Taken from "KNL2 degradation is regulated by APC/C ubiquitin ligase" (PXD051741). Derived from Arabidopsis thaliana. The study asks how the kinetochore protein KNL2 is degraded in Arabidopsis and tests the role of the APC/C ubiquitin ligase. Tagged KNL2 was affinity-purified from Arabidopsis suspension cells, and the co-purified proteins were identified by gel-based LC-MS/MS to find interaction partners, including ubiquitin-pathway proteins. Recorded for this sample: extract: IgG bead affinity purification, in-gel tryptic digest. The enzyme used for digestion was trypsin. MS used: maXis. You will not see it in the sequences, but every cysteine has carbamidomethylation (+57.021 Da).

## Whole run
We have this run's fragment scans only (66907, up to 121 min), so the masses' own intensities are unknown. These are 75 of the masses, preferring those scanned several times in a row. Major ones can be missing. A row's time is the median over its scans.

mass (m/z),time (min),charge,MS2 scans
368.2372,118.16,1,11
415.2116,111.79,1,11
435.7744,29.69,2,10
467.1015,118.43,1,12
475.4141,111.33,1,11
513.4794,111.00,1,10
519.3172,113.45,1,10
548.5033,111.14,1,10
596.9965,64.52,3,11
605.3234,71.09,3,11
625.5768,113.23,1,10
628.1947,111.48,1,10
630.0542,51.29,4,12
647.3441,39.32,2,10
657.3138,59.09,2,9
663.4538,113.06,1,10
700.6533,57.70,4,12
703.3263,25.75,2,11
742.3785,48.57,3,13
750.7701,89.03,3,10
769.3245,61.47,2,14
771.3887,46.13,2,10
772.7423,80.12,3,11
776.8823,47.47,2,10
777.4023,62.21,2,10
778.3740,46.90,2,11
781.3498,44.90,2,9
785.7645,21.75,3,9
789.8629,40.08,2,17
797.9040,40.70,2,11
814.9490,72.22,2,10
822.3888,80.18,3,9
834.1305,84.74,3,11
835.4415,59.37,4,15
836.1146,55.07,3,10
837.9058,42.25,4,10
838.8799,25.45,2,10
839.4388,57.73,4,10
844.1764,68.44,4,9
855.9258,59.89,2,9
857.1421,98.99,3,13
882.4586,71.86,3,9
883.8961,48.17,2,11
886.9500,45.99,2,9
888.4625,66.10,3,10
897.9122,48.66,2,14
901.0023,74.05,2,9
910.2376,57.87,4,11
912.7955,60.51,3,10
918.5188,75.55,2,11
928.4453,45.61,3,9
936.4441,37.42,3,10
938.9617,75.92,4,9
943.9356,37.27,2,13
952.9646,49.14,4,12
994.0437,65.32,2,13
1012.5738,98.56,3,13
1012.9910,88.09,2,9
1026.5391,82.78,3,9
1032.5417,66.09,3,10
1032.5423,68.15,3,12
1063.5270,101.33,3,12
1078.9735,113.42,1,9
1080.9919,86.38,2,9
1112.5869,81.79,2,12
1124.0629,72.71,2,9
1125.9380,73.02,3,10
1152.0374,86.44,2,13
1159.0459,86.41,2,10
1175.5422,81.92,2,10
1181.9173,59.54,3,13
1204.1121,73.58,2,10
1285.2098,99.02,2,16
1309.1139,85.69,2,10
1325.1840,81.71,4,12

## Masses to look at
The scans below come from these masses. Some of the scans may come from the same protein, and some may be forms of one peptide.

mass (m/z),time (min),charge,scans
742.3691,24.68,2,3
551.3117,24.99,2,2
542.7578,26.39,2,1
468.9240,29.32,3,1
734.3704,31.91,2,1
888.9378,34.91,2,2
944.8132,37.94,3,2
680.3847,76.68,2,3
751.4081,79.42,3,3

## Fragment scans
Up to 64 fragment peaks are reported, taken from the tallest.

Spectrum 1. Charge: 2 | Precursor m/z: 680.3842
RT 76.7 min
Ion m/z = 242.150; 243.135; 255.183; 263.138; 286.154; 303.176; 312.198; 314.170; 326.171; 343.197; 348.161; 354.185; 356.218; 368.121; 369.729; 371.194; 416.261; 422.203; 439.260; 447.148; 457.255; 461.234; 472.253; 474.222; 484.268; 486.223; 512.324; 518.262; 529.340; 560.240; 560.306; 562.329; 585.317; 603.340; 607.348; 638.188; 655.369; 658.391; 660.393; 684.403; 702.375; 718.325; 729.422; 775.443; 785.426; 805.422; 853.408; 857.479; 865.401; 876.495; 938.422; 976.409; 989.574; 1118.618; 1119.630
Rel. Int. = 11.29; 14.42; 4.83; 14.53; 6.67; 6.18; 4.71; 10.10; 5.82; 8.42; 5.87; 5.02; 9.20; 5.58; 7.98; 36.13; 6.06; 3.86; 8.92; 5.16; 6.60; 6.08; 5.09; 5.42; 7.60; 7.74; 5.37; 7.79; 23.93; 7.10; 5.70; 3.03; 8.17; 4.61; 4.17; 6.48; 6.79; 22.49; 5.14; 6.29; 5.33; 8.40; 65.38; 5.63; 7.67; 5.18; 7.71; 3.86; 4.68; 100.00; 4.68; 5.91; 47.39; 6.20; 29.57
Peak labels: 303.176 [y(2)] | 416.261 [y(3)] | 529.340 [y(4)] | 658.391 [y(5)] | 729.422 [y(6)] | 876.495 [y(7)] | 989.574 [y(8)] | 1118.618 [y(9)] | 242.150 [b(3)] | 371.194 [b(4)] | 484.268 [b(5)] | 702.375 [b(7)] | 286.154 [y(2)-17] | 512.324 [y(4)-17] | 356.218 [y(6)-18^2] | 607.348 [y(10)-18^2] | 343.197 [a(4)] | 243.135 [internal LE] | 314.170 [internal ALE]
Possible sequences:
#1 GALELFAELLQR	0.99
From: Anaphase-promoting complex subunit 7 (APC7, Q8VY89)

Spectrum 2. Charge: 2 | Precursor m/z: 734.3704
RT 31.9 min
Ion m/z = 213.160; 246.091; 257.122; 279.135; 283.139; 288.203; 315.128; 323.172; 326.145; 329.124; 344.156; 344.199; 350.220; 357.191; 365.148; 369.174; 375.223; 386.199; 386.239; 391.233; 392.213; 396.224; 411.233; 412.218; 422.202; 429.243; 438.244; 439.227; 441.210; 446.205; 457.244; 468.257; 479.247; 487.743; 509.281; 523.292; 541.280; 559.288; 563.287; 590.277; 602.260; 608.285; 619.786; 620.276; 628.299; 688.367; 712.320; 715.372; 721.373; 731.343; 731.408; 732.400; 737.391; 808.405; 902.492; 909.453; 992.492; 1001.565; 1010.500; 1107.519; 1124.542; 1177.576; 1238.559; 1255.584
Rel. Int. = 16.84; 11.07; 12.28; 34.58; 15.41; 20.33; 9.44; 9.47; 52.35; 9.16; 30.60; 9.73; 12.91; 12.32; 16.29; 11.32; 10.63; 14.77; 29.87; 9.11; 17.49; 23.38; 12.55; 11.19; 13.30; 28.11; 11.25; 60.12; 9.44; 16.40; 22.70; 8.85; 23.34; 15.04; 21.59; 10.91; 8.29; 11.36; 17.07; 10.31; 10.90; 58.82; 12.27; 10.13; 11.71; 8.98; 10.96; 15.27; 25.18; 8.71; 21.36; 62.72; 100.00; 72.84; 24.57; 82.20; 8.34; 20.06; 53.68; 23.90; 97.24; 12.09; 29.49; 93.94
Peak labels: 392.213 [y(4)] | 479.247 [y(5)] | 608.285 [y(6)] | 721.373 [y(7)] | 808.405 [y(8)] | 909.453 [y(9)] | 1010.500 [y(10)] | 1124.542 [y(11)] | 1255.584 [y(12)] | 628.299 [y(12)^2] | 213.160 [b(2)] | 344.199 [b(3)] | 559.288 [b(5)] | 590.277 [y(6)-18] | 992.492 [y(10)-18] | 1107.519 [y(11)-17] | 1238.559 [y(12)-17] | 619.786 [y(12)-17^2] | 541.280 [b(5)-18] | 246.091 [internal MN]
Possible sequences:
#1 VLMNTTSIESSASK	0.99
From: Tetratricopeptide SHNi-TPR domain-containing protein (AXX17_At4g42380, A0A178UT22)

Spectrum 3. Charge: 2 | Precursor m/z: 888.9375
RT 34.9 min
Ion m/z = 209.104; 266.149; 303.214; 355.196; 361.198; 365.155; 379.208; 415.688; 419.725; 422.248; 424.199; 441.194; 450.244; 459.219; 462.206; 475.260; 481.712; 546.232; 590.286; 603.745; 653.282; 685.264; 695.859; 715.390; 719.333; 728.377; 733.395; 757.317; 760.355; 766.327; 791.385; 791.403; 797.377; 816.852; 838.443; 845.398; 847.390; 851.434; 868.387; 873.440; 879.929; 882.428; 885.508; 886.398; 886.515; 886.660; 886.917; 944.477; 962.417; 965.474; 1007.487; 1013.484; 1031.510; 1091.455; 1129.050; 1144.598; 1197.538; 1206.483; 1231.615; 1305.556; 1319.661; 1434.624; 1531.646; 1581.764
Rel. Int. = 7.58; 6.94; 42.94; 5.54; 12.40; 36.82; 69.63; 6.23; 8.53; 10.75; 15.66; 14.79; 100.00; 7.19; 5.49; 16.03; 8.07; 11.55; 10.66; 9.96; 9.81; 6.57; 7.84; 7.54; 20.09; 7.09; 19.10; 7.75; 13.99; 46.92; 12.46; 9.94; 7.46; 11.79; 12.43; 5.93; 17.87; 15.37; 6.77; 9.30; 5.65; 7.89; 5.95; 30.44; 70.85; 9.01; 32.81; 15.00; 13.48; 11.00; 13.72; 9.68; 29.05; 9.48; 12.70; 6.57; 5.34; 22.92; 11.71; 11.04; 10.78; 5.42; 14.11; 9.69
Peak labels: 760.355 [y(6)] | 873.440 [y(7)] | 944.477 [y(8)] | 1031.510 [y(9)] | 1144.598 [y(10)] | 1231.615 [y(11)] | 459.219 [b(5)] | 879.929 [precursor-18^2]
Possible sequences:
#1 SSVNASSISAINENEVR	0.90
From: Anaphase-promoting complex subunit 7 (APC7, Q8VY89)

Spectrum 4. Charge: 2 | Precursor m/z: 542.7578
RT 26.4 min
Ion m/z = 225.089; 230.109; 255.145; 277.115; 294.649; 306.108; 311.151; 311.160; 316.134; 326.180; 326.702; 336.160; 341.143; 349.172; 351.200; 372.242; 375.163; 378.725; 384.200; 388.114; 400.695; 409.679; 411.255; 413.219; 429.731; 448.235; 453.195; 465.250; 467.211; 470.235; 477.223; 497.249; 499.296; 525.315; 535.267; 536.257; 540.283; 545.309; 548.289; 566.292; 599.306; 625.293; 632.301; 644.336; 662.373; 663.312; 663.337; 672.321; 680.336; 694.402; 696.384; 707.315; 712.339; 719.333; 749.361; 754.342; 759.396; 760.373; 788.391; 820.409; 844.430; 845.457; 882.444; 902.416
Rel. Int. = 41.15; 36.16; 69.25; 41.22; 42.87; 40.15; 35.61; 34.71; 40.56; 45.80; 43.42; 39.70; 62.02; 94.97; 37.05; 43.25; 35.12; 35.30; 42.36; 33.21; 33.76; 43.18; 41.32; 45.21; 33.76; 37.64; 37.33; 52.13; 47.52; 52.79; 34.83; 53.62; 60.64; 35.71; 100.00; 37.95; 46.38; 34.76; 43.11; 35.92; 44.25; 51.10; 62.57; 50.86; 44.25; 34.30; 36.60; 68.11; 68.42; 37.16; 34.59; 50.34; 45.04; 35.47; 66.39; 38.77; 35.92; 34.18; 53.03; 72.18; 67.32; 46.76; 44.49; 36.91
Peak labels: 351.200 [y(3)] | 465.250 [y(4)] | 566.292 [y(5)] | 680.336 [y(6)] | 306.108 [b(3)] | 548.289 [y(5)-18] | 663.312 [y(6)-17]
Possible sequences:
#1 M(ox)GTVNTNFGK	0.90
From: Tetratricopeptide SHNi-TPR domain-containing protein (AXX17_At4g42380, A0A178UT22)

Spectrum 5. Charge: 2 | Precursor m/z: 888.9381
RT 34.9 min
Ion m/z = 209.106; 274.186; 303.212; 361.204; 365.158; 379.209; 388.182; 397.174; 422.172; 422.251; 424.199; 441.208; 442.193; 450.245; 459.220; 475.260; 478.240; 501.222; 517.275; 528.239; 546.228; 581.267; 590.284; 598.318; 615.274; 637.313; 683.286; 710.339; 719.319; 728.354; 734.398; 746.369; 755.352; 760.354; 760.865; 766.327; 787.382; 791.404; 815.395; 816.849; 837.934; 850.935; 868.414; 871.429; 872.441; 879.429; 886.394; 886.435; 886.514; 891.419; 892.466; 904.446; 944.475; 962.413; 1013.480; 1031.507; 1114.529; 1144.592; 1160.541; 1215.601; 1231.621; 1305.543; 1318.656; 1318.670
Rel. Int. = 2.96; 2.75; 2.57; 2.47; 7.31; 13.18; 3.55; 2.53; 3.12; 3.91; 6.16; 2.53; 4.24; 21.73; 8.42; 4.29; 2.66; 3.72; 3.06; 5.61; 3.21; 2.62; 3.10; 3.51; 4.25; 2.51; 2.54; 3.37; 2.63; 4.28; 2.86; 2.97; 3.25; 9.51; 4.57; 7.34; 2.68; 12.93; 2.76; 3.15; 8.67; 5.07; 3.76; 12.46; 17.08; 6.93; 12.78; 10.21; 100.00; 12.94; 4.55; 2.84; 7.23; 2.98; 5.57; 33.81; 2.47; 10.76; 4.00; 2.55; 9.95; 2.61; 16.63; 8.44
The same precursor as scan 3 and at about the same time. Recurring here: that scan's b(5), y(6), y(8), y(9), y(10) and y(11).
Peak labels: 274.186 [y(2)] | 517.275 [y(4)] | 760.354 [y(6)] | 944.475 [y(8)] | 1031.507 [y(9)] | 1144.592 [y(10)] | 1231.621 [y(11)] | 1318.656 [y(12)] | 388.182 [b(4)] | 459.220 [b(5)] | 746.369 [b(8)] | 904.446 [b(10)] | 441.208 [b(5)-18] | 442.193 [b(5)-17] | 528.239 [b(6)-18] | 615.274 [b(7)-18] | 728.354 [b(8)-18] | 815.395 [b(9)-18] | 886.435 [b(10)-18] | 1114.529 [b(12)-17]
Possible sequences:
#1 SSVNASSISAINENEVR	0.99
From: Anaphase-promoting complex subunit 7 (APC7, Q8VY89)

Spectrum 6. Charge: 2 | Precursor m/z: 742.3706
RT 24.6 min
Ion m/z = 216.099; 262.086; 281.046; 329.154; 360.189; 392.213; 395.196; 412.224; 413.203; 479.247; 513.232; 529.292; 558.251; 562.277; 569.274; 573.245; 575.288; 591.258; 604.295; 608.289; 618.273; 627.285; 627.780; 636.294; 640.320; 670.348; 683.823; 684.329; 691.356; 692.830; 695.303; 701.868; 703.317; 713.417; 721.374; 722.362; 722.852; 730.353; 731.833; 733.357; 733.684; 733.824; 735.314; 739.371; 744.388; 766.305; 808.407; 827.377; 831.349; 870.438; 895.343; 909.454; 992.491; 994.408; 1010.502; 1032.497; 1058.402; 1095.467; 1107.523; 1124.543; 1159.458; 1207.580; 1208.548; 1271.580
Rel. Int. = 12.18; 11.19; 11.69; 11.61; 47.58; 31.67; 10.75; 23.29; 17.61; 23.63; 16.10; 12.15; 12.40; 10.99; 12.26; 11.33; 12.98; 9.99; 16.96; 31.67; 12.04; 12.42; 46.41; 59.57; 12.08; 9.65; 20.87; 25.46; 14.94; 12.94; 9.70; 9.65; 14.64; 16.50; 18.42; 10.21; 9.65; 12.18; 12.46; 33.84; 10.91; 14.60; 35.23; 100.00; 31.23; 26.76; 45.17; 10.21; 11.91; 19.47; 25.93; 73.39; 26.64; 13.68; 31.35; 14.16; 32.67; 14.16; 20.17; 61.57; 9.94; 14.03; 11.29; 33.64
Relative to scan 2, this peptide measures about 16.00 Da heavier. Shared peaks include that scan's y(4), y(5), y(6), y(7), y(8), y(9), y(10) and y(11). Shifted by that mass, divided by the ion's charge: scan 2's b(5) to 575.288, y(12) to 1271.580, y(12)^2 to 636.294.
Peak labels: 392.213 [y(4)] | 479.247 [y(5)] | 608.289 [y(6)] | 721.374 [y(7)] | 808.407 [y(8)] | 909.454 [y(9)] | 1010.502 [y(10)] | 1124.543 [y(11)] | 1271.580 [y(12)] | 636.294 [y(12)^2] | 692.830 [y(13)^2] | 575.288 [b(5)] | 591.258 [y(6)-17] | 992.491 [y(10)-18] | 1107.523 [y(11)-17] | 1207.580 [y(12)-64] | 604.295 [y(12)-64^2] | 627.285 [y(12)-18^2] | 627.780 [y(12)-17^2] | 684.329 [y(13)-17^2] | 216.099 [internal NT] | 262.086 [internal M(ox)N]
Possible sequences:
#1 VLM(ox)NTTSIESSASK	0.99
From: Tetratricopeptide SHNi-TPR domain-containing protein (AXX17_At4g42380, A0A178UT22)

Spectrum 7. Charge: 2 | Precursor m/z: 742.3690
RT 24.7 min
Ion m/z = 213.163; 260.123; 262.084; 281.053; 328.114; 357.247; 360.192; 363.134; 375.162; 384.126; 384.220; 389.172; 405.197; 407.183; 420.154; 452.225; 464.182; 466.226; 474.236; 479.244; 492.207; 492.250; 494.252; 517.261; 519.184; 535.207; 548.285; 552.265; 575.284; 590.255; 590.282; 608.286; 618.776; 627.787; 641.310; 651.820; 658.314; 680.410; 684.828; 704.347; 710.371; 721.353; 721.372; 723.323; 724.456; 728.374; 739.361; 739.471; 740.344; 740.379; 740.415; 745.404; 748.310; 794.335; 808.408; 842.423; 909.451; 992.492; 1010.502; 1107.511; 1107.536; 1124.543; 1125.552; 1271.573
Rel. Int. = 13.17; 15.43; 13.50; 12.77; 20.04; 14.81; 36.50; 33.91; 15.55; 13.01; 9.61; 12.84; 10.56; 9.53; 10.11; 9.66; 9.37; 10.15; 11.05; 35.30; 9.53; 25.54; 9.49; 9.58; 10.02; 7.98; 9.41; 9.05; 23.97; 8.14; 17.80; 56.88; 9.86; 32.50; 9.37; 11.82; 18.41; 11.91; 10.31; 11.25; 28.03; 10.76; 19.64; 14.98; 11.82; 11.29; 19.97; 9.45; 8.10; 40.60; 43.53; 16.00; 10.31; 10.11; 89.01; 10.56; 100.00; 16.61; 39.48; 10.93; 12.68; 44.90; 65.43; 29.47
Same precursor as scan 6 and at about the same time. Shared peaks include that scan's y(5), y(6), y(7), y(8), y(9), y(10), y(11) and y(12).
Peak labels: 479.244 [y(5)] | 608.286 [y(6)] | 721.372 [y(7)] | 808.408 [y(8)] | 909.451 [y(9)] | 1010.502 [y(10)] | 1124.543 [y(11)] | 1271.573 [y(12)] | 213.163 [b(2)] | 360.192 [b(3)] | 474.236 [b(4)] | 575.284 [b(5)] | 590.282 [y(6)-18] | 704.347 [y(7)-17] | 992.492 [y(10)-18] | 1107.511 [y(11)-17] | 627.787 [y(12)-17^2] | 658.314 [b(6)-18] | 710.371 [precursor-64^2] | 262.084 [internal M(ox)N] | 363.134 [internal M(ox)NT] | 464.182 [internal M(ox)NTT]
Possible sequences:
#1 VLM(ox)NTTSIESSASK	0.99
From: Tetratricopeptide SHNi-TPR domain-containing protein (AXX17_At4g42380, A0A178UT22)

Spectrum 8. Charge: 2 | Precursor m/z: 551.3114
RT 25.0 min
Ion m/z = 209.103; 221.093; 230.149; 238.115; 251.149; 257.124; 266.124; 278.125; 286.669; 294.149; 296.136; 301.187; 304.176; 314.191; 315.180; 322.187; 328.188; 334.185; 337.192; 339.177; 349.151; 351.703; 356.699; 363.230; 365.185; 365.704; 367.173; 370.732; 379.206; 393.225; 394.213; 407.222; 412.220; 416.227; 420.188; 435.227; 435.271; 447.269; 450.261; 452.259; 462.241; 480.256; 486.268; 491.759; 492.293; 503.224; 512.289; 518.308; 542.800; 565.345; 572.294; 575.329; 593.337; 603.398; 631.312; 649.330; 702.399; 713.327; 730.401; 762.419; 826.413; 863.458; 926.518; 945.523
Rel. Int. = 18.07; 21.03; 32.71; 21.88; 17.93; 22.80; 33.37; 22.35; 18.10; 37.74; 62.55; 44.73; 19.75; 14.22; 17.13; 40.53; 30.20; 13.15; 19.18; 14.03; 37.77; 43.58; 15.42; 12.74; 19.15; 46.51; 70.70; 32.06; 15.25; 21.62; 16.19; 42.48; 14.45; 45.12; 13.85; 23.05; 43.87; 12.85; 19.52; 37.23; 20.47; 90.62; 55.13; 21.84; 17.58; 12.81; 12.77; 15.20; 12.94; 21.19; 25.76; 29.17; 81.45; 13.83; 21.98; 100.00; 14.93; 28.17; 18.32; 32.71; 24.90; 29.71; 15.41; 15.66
Peak labels: none
Possible sequences: no peptide assigned

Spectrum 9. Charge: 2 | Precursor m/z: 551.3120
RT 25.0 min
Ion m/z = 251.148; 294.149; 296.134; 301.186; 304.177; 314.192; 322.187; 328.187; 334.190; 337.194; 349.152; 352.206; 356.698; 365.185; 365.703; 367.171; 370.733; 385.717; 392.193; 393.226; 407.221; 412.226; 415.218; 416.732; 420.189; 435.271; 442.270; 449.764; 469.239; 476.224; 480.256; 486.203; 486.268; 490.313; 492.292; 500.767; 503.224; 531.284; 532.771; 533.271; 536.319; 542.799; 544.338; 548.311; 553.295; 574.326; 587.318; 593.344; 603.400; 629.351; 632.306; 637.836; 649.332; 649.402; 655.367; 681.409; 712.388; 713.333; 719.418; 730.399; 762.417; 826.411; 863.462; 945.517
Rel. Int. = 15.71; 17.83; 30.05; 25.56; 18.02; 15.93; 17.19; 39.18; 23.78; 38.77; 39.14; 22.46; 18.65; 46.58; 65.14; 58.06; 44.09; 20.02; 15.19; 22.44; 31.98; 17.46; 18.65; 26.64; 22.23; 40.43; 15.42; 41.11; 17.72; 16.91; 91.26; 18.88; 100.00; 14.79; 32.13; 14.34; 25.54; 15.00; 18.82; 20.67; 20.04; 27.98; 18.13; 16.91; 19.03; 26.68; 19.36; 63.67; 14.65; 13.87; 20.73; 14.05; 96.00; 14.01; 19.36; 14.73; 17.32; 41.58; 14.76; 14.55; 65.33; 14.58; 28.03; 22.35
Peak labels: 322.187 [y(2)] | 393.226 [y(3)] | 719.418 [y(7)] | 945.517 [y(9)] | 304.177 [y(2)-18] | 762.417 [b(8)-18] | 542.799 [precursor-17^2]
Possible sequences:
#1 RPEAAAIAFR	0.90
From: Anaphase-promoting complex subunit 7 (APC7, Q8VY89)

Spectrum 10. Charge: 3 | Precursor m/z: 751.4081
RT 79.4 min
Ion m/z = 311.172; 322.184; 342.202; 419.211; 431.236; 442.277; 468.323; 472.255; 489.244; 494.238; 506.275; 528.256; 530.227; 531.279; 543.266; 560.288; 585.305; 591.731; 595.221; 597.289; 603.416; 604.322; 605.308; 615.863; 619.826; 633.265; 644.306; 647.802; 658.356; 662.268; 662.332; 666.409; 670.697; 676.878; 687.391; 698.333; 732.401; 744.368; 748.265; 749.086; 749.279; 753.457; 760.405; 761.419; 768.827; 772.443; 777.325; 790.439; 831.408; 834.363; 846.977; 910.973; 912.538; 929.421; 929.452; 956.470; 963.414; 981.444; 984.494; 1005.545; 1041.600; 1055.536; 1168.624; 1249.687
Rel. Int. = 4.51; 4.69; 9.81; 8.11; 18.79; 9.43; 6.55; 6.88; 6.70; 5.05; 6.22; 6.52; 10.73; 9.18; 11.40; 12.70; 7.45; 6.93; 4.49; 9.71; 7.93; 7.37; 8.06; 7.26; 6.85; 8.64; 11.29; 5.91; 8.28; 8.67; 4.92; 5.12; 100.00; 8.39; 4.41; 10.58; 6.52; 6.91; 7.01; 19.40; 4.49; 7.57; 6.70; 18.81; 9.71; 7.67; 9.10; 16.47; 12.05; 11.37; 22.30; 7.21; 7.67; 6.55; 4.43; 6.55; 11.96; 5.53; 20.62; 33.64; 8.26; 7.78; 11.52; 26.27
Peak labels: 605.308 [y(5)] | 984.494 [y(8)] | 1055.536 [y(9)] | 1168.624 [y(10)] | 676.878 [y(12)^2] | 790.439 [y(15)^2] | 846.977 [y(16)^2] | 1005.545 [y(19)^2] | 670.697 [y(19)^3]
Possible sequences:
#1 LEPGYLGAVLALAELHLMEGR	0.90
From: Anaphase-promoting complex subunit 7 (APC7, Q8VY89)

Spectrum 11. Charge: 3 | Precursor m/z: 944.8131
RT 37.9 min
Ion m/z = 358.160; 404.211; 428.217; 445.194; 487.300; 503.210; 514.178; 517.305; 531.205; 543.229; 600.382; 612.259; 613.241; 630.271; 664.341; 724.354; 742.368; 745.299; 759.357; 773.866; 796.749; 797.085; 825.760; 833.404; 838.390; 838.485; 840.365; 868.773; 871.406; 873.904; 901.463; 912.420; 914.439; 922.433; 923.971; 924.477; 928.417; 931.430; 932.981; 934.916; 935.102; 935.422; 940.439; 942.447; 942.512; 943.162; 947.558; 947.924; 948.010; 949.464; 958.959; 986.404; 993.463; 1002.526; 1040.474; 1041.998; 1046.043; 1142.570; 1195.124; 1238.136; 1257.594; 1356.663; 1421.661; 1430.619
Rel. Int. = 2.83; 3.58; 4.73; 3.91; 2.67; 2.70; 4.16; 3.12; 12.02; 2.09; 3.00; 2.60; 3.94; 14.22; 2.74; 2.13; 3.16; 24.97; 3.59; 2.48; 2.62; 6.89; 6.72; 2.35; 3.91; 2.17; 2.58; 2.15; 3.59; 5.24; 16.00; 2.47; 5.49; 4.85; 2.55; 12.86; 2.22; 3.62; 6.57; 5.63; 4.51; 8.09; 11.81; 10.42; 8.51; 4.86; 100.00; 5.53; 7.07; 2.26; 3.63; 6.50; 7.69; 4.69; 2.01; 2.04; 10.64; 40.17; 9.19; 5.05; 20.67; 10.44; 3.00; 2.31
Peak labels: 487.300 [y(5)] | 600.382 [y(6)] | 838.485 [y(8)] | 1002.526 [y(23)^2] | 1046.043 [y(24)^2] | 1238.136 [y(28)^2] | 825.760 [y(28)^3] | 868.773 [y(29)^3] | 358.160 [b(3)] | 445.194 [b(4)] | 742.368 [b(7)] | 724.354 [b(7)-18] | 912.420 [b(9)-18]
Possible sequences:
#1 DLESPTVSTAHTGAAGGGAASGVTHLGVVGR	0.60
From: Tetratricopeptide SHNi-TPR domain-containing protein (AXX17_At4g42380, A0A178UT22), if the peptide is right

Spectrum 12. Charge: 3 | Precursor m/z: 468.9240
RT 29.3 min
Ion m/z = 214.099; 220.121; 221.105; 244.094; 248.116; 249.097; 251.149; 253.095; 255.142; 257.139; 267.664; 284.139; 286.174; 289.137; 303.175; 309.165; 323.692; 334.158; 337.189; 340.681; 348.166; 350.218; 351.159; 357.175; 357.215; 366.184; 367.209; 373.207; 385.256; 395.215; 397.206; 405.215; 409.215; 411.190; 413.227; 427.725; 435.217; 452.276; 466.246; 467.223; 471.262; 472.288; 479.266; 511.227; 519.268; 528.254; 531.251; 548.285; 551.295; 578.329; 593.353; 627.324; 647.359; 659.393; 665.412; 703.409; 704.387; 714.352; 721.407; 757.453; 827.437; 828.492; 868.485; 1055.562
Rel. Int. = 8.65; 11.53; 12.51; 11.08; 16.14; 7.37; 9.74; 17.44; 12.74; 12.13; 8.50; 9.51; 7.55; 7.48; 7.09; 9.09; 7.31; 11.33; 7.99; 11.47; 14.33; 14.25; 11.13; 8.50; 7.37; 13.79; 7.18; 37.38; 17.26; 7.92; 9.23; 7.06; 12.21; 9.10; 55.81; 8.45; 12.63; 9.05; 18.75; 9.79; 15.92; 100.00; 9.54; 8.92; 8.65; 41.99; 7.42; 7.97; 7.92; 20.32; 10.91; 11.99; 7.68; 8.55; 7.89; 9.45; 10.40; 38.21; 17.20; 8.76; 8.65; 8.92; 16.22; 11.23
Peak labels: 413.227 [y(3)] | 528.254 [y(4)] | 627.324 [y(5)] | 714.352 [y(6)] | 827.437 [y(7)] | 1055.562 [y(9)] | 350.218 [b(3)] | 578.329 [b(5)] | 395.215 [y(3)-18] | 511.227 [y(4)-17] | 405.215 [y(7)-18^2] | 519.268 [y(9)-18^2] | 479.266 [internal HDLL]
Possible sequences:
#1 LVHDLLSVDHTR	0.99
From: Anaphase-promoting complex subunit 7 (APC7, Q8VY89)

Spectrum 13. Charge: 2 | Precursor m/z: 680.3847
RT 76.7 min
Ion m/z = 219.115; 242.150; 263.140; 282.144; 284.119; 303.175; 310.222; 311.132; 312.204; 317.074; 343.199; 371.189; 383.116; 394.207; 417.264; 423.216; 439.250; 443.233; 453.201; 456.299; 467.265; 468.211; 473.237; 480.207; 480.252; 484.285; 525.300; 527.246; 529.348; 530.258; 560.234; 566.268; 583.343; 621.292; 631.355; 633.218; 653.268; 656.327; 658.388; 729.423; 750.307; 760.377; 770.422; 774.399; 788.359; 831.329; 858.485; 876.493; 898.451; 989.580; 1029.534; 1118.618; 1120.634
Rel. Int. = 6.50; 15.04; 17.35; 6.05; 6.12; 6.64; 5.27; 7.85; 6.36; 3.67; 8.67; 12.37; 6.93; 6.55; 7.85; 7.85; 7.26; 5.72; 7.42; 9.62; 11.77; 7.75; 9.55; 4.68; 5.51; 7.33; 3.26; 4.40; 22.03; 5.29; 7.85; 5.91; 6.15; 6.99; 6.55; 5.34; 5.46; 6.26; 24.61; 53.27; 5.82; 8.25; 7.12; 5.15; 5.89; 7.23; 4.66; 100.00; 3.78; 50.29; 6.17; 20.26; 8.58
Same precursor as scan 1 and at about the same time. Recurring here: scan 1's b(4), y(2), y(4), y(5), y(6), y(7), y(8) and y(9).
Peak labels: 303.175 [y(2)] | 529.348 [y(4)] | 658.388 [y(5)] | 729.423 [y(6)] | 876.493 [y(7)] | 989.580 [y(8)] | 1118.618 [y(9)] | 242.150 [b(3)] | 371.189 [b(4)] | 484.285 [b(5)] | 631.355 [b(6)] | 858.485 [y(7)-18] | 343.199 [a(4)] | 219.115 [internal FA]
Possible sequences:
#1 GALELFAELLQR	0.99
From: Anaphase-promoting complex subunit 7 (APC7, Q8VY89)

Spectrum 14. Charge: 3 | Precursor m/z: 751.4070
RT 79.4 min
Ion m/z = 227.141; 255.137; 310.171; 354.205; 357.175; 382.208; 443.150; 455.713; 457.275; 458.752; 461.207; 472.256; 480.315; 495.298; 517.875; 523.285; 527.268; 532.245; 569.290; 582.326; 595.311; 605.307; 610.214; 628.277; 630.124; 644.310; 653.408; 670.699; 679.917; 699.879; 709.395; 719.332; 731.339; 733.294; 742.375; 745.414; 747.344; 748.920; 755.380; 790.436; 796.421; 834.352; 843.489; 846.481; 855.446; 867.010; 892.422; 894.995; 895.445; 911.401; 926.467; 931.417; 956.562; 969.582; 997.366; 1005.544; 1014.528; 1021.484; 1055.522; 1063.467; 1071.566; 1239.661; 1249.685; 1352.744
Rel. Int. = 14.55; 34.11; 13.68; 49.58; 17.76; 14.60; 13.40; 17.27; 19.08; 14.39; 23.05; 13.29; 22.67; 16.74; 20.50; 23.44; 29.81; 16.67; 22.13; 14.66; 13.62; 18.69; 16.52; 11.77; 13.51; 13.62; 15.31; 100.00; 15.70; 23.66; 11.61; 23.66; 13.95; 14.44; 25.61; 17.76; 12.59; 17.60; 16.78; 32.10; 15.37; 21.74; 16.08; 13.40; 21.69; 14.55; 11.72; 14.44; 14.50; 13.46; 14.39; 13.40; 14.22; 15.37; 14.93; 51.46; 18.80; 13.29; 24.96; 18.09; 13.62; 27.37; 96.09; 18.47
The same precursor as scan 10 and at about the same time. Recurring here: that scan's y(5), y(9), y(15)^2, y(19)^2 and y(19)^3.
Peak labels: 605.307 [y(5)] | 742.375 [y(6)] | 855.446 [y(7)] | 1055.522 [y(9)] | 1239.661 [y(11)] | 1352.744 [y(12)] | 790.436 [y(15)^2] | 1005.544 [y(19)^2] | 670.699 [y(19)^3] | 745.414 [precursor-18^3]
Possible sequences:
#1 LEPGYLGAVLALAELHLMEGR	0.90
From: Anaphase-promoting complex subunit 7 (APC7, Q8VY89)

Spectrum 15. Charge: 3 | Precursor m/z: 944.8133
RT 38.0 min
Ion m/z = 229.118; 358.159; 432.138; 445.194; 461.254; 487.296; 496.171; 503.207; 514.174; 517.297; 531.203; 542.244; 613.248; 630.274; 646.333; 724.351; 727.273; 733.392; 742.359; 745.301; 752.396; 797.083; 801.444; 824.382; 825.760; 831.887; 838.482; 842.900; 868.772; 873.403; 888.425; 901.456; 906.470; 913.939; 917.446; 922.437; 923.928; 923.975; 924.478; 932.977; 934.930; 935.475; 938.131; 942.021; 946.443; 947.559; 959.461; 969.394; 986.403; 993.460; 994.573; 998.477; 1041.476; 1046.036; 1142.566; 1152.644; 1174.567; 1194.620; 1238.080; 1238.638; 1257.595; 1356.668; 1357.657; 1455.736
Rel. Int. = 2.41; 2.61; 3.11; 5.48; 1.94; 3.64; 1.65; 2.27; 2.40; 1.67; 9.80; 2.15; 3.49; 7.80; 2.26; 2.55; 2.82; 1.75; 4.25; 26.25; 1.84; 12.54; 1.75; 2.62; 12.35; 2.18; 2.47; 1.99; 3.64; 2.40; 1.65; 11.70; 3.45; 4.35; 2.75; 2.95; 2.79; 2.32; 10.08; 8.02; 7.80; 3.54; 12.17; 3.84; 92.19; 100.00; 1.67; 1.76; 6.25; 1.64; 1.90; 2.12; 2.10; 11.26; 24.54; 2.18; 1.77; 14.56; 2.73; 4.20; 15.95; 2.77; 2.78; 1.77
Peak labels: 487.296 [y(5)] | 838.482 [y(8)] | 994.573 [y(10)] | 1152.644 [y(12)] | 733.392 [y(17)^2] | 1046.036 [y(24)^2] | 1194.620 [y(27)^2] | 825.760 [y(28)^3] | 868.772 [y(29)^3] | 906.470 [y(30)^3] | 229.118 [b(2)] | 358.159 [b(3)] | 445.194 [b(4)] | 542.244 [b(5)] | 742.359 [b(7)] | 724.351 [b(7)-18] | 831.887 [b(19)-18^2]
Possible sequences:
#1 DLESPTVSTAHTGAAGGGAASGVTHLGVVGR	0.90
From: Tetratricopeptide SHNi-TPR domain-containing protein (AXX17_At4g42380, A0A178UT22)

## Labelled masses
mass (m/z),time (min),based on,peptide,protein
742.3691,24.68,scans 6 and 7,VLM(ox)NTTSIESSASK,Tetratricopeptide SHNi-TPR domain-containing protein (A0A178UT22)
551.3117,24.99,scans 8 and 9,RPEAAAIAFR,APC7
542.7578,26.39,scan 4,M(ox)GTVNTNFGK,Tetratricopeptide SHNi-TPR domain-containing protein (A0A178UT22)
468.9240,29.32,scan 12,LVHDLLSVDHTR,APC7
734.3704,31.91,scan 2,VLMNTTSIESSASK,Tetratricopeptide SHNi-TPR domain-containing protein (A0A178UT22)
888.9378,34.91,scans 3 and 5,SSVNASSISAINENEVR,APC7
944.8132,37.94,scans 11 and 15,DLESPTVSTAHTGAAGGGAASGVTHLGVVGR,Tetratricopeptide SHNi-TPR domain-containing protein (A0A178UT22)
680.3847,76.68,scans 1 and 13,GALELFAELLQR,APC7
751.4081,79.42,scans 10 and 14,LEPGYLGAVLALAELHLMEGR,APC7

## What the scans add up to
- Scans 1, 3, 5, 9, 10, 12, 13 and 14: 5 peptides of Anaphase-promoting complex subunit 7 (APC7, Q8VY89). These scans cover residues 94-110, 230-241, 302-313, 362-371 and 444-464 of its 558 residues.
- Scans 2, 4, 6, 7 and 15: 3 peptides of Tetratricopeptide SHNi-TPR domain-containing protein (AXX17_At4g42380, A0A178UT22). These scans cover residues 419-459 and 464-477 of its 492 residues. Scan 11 may belong here too.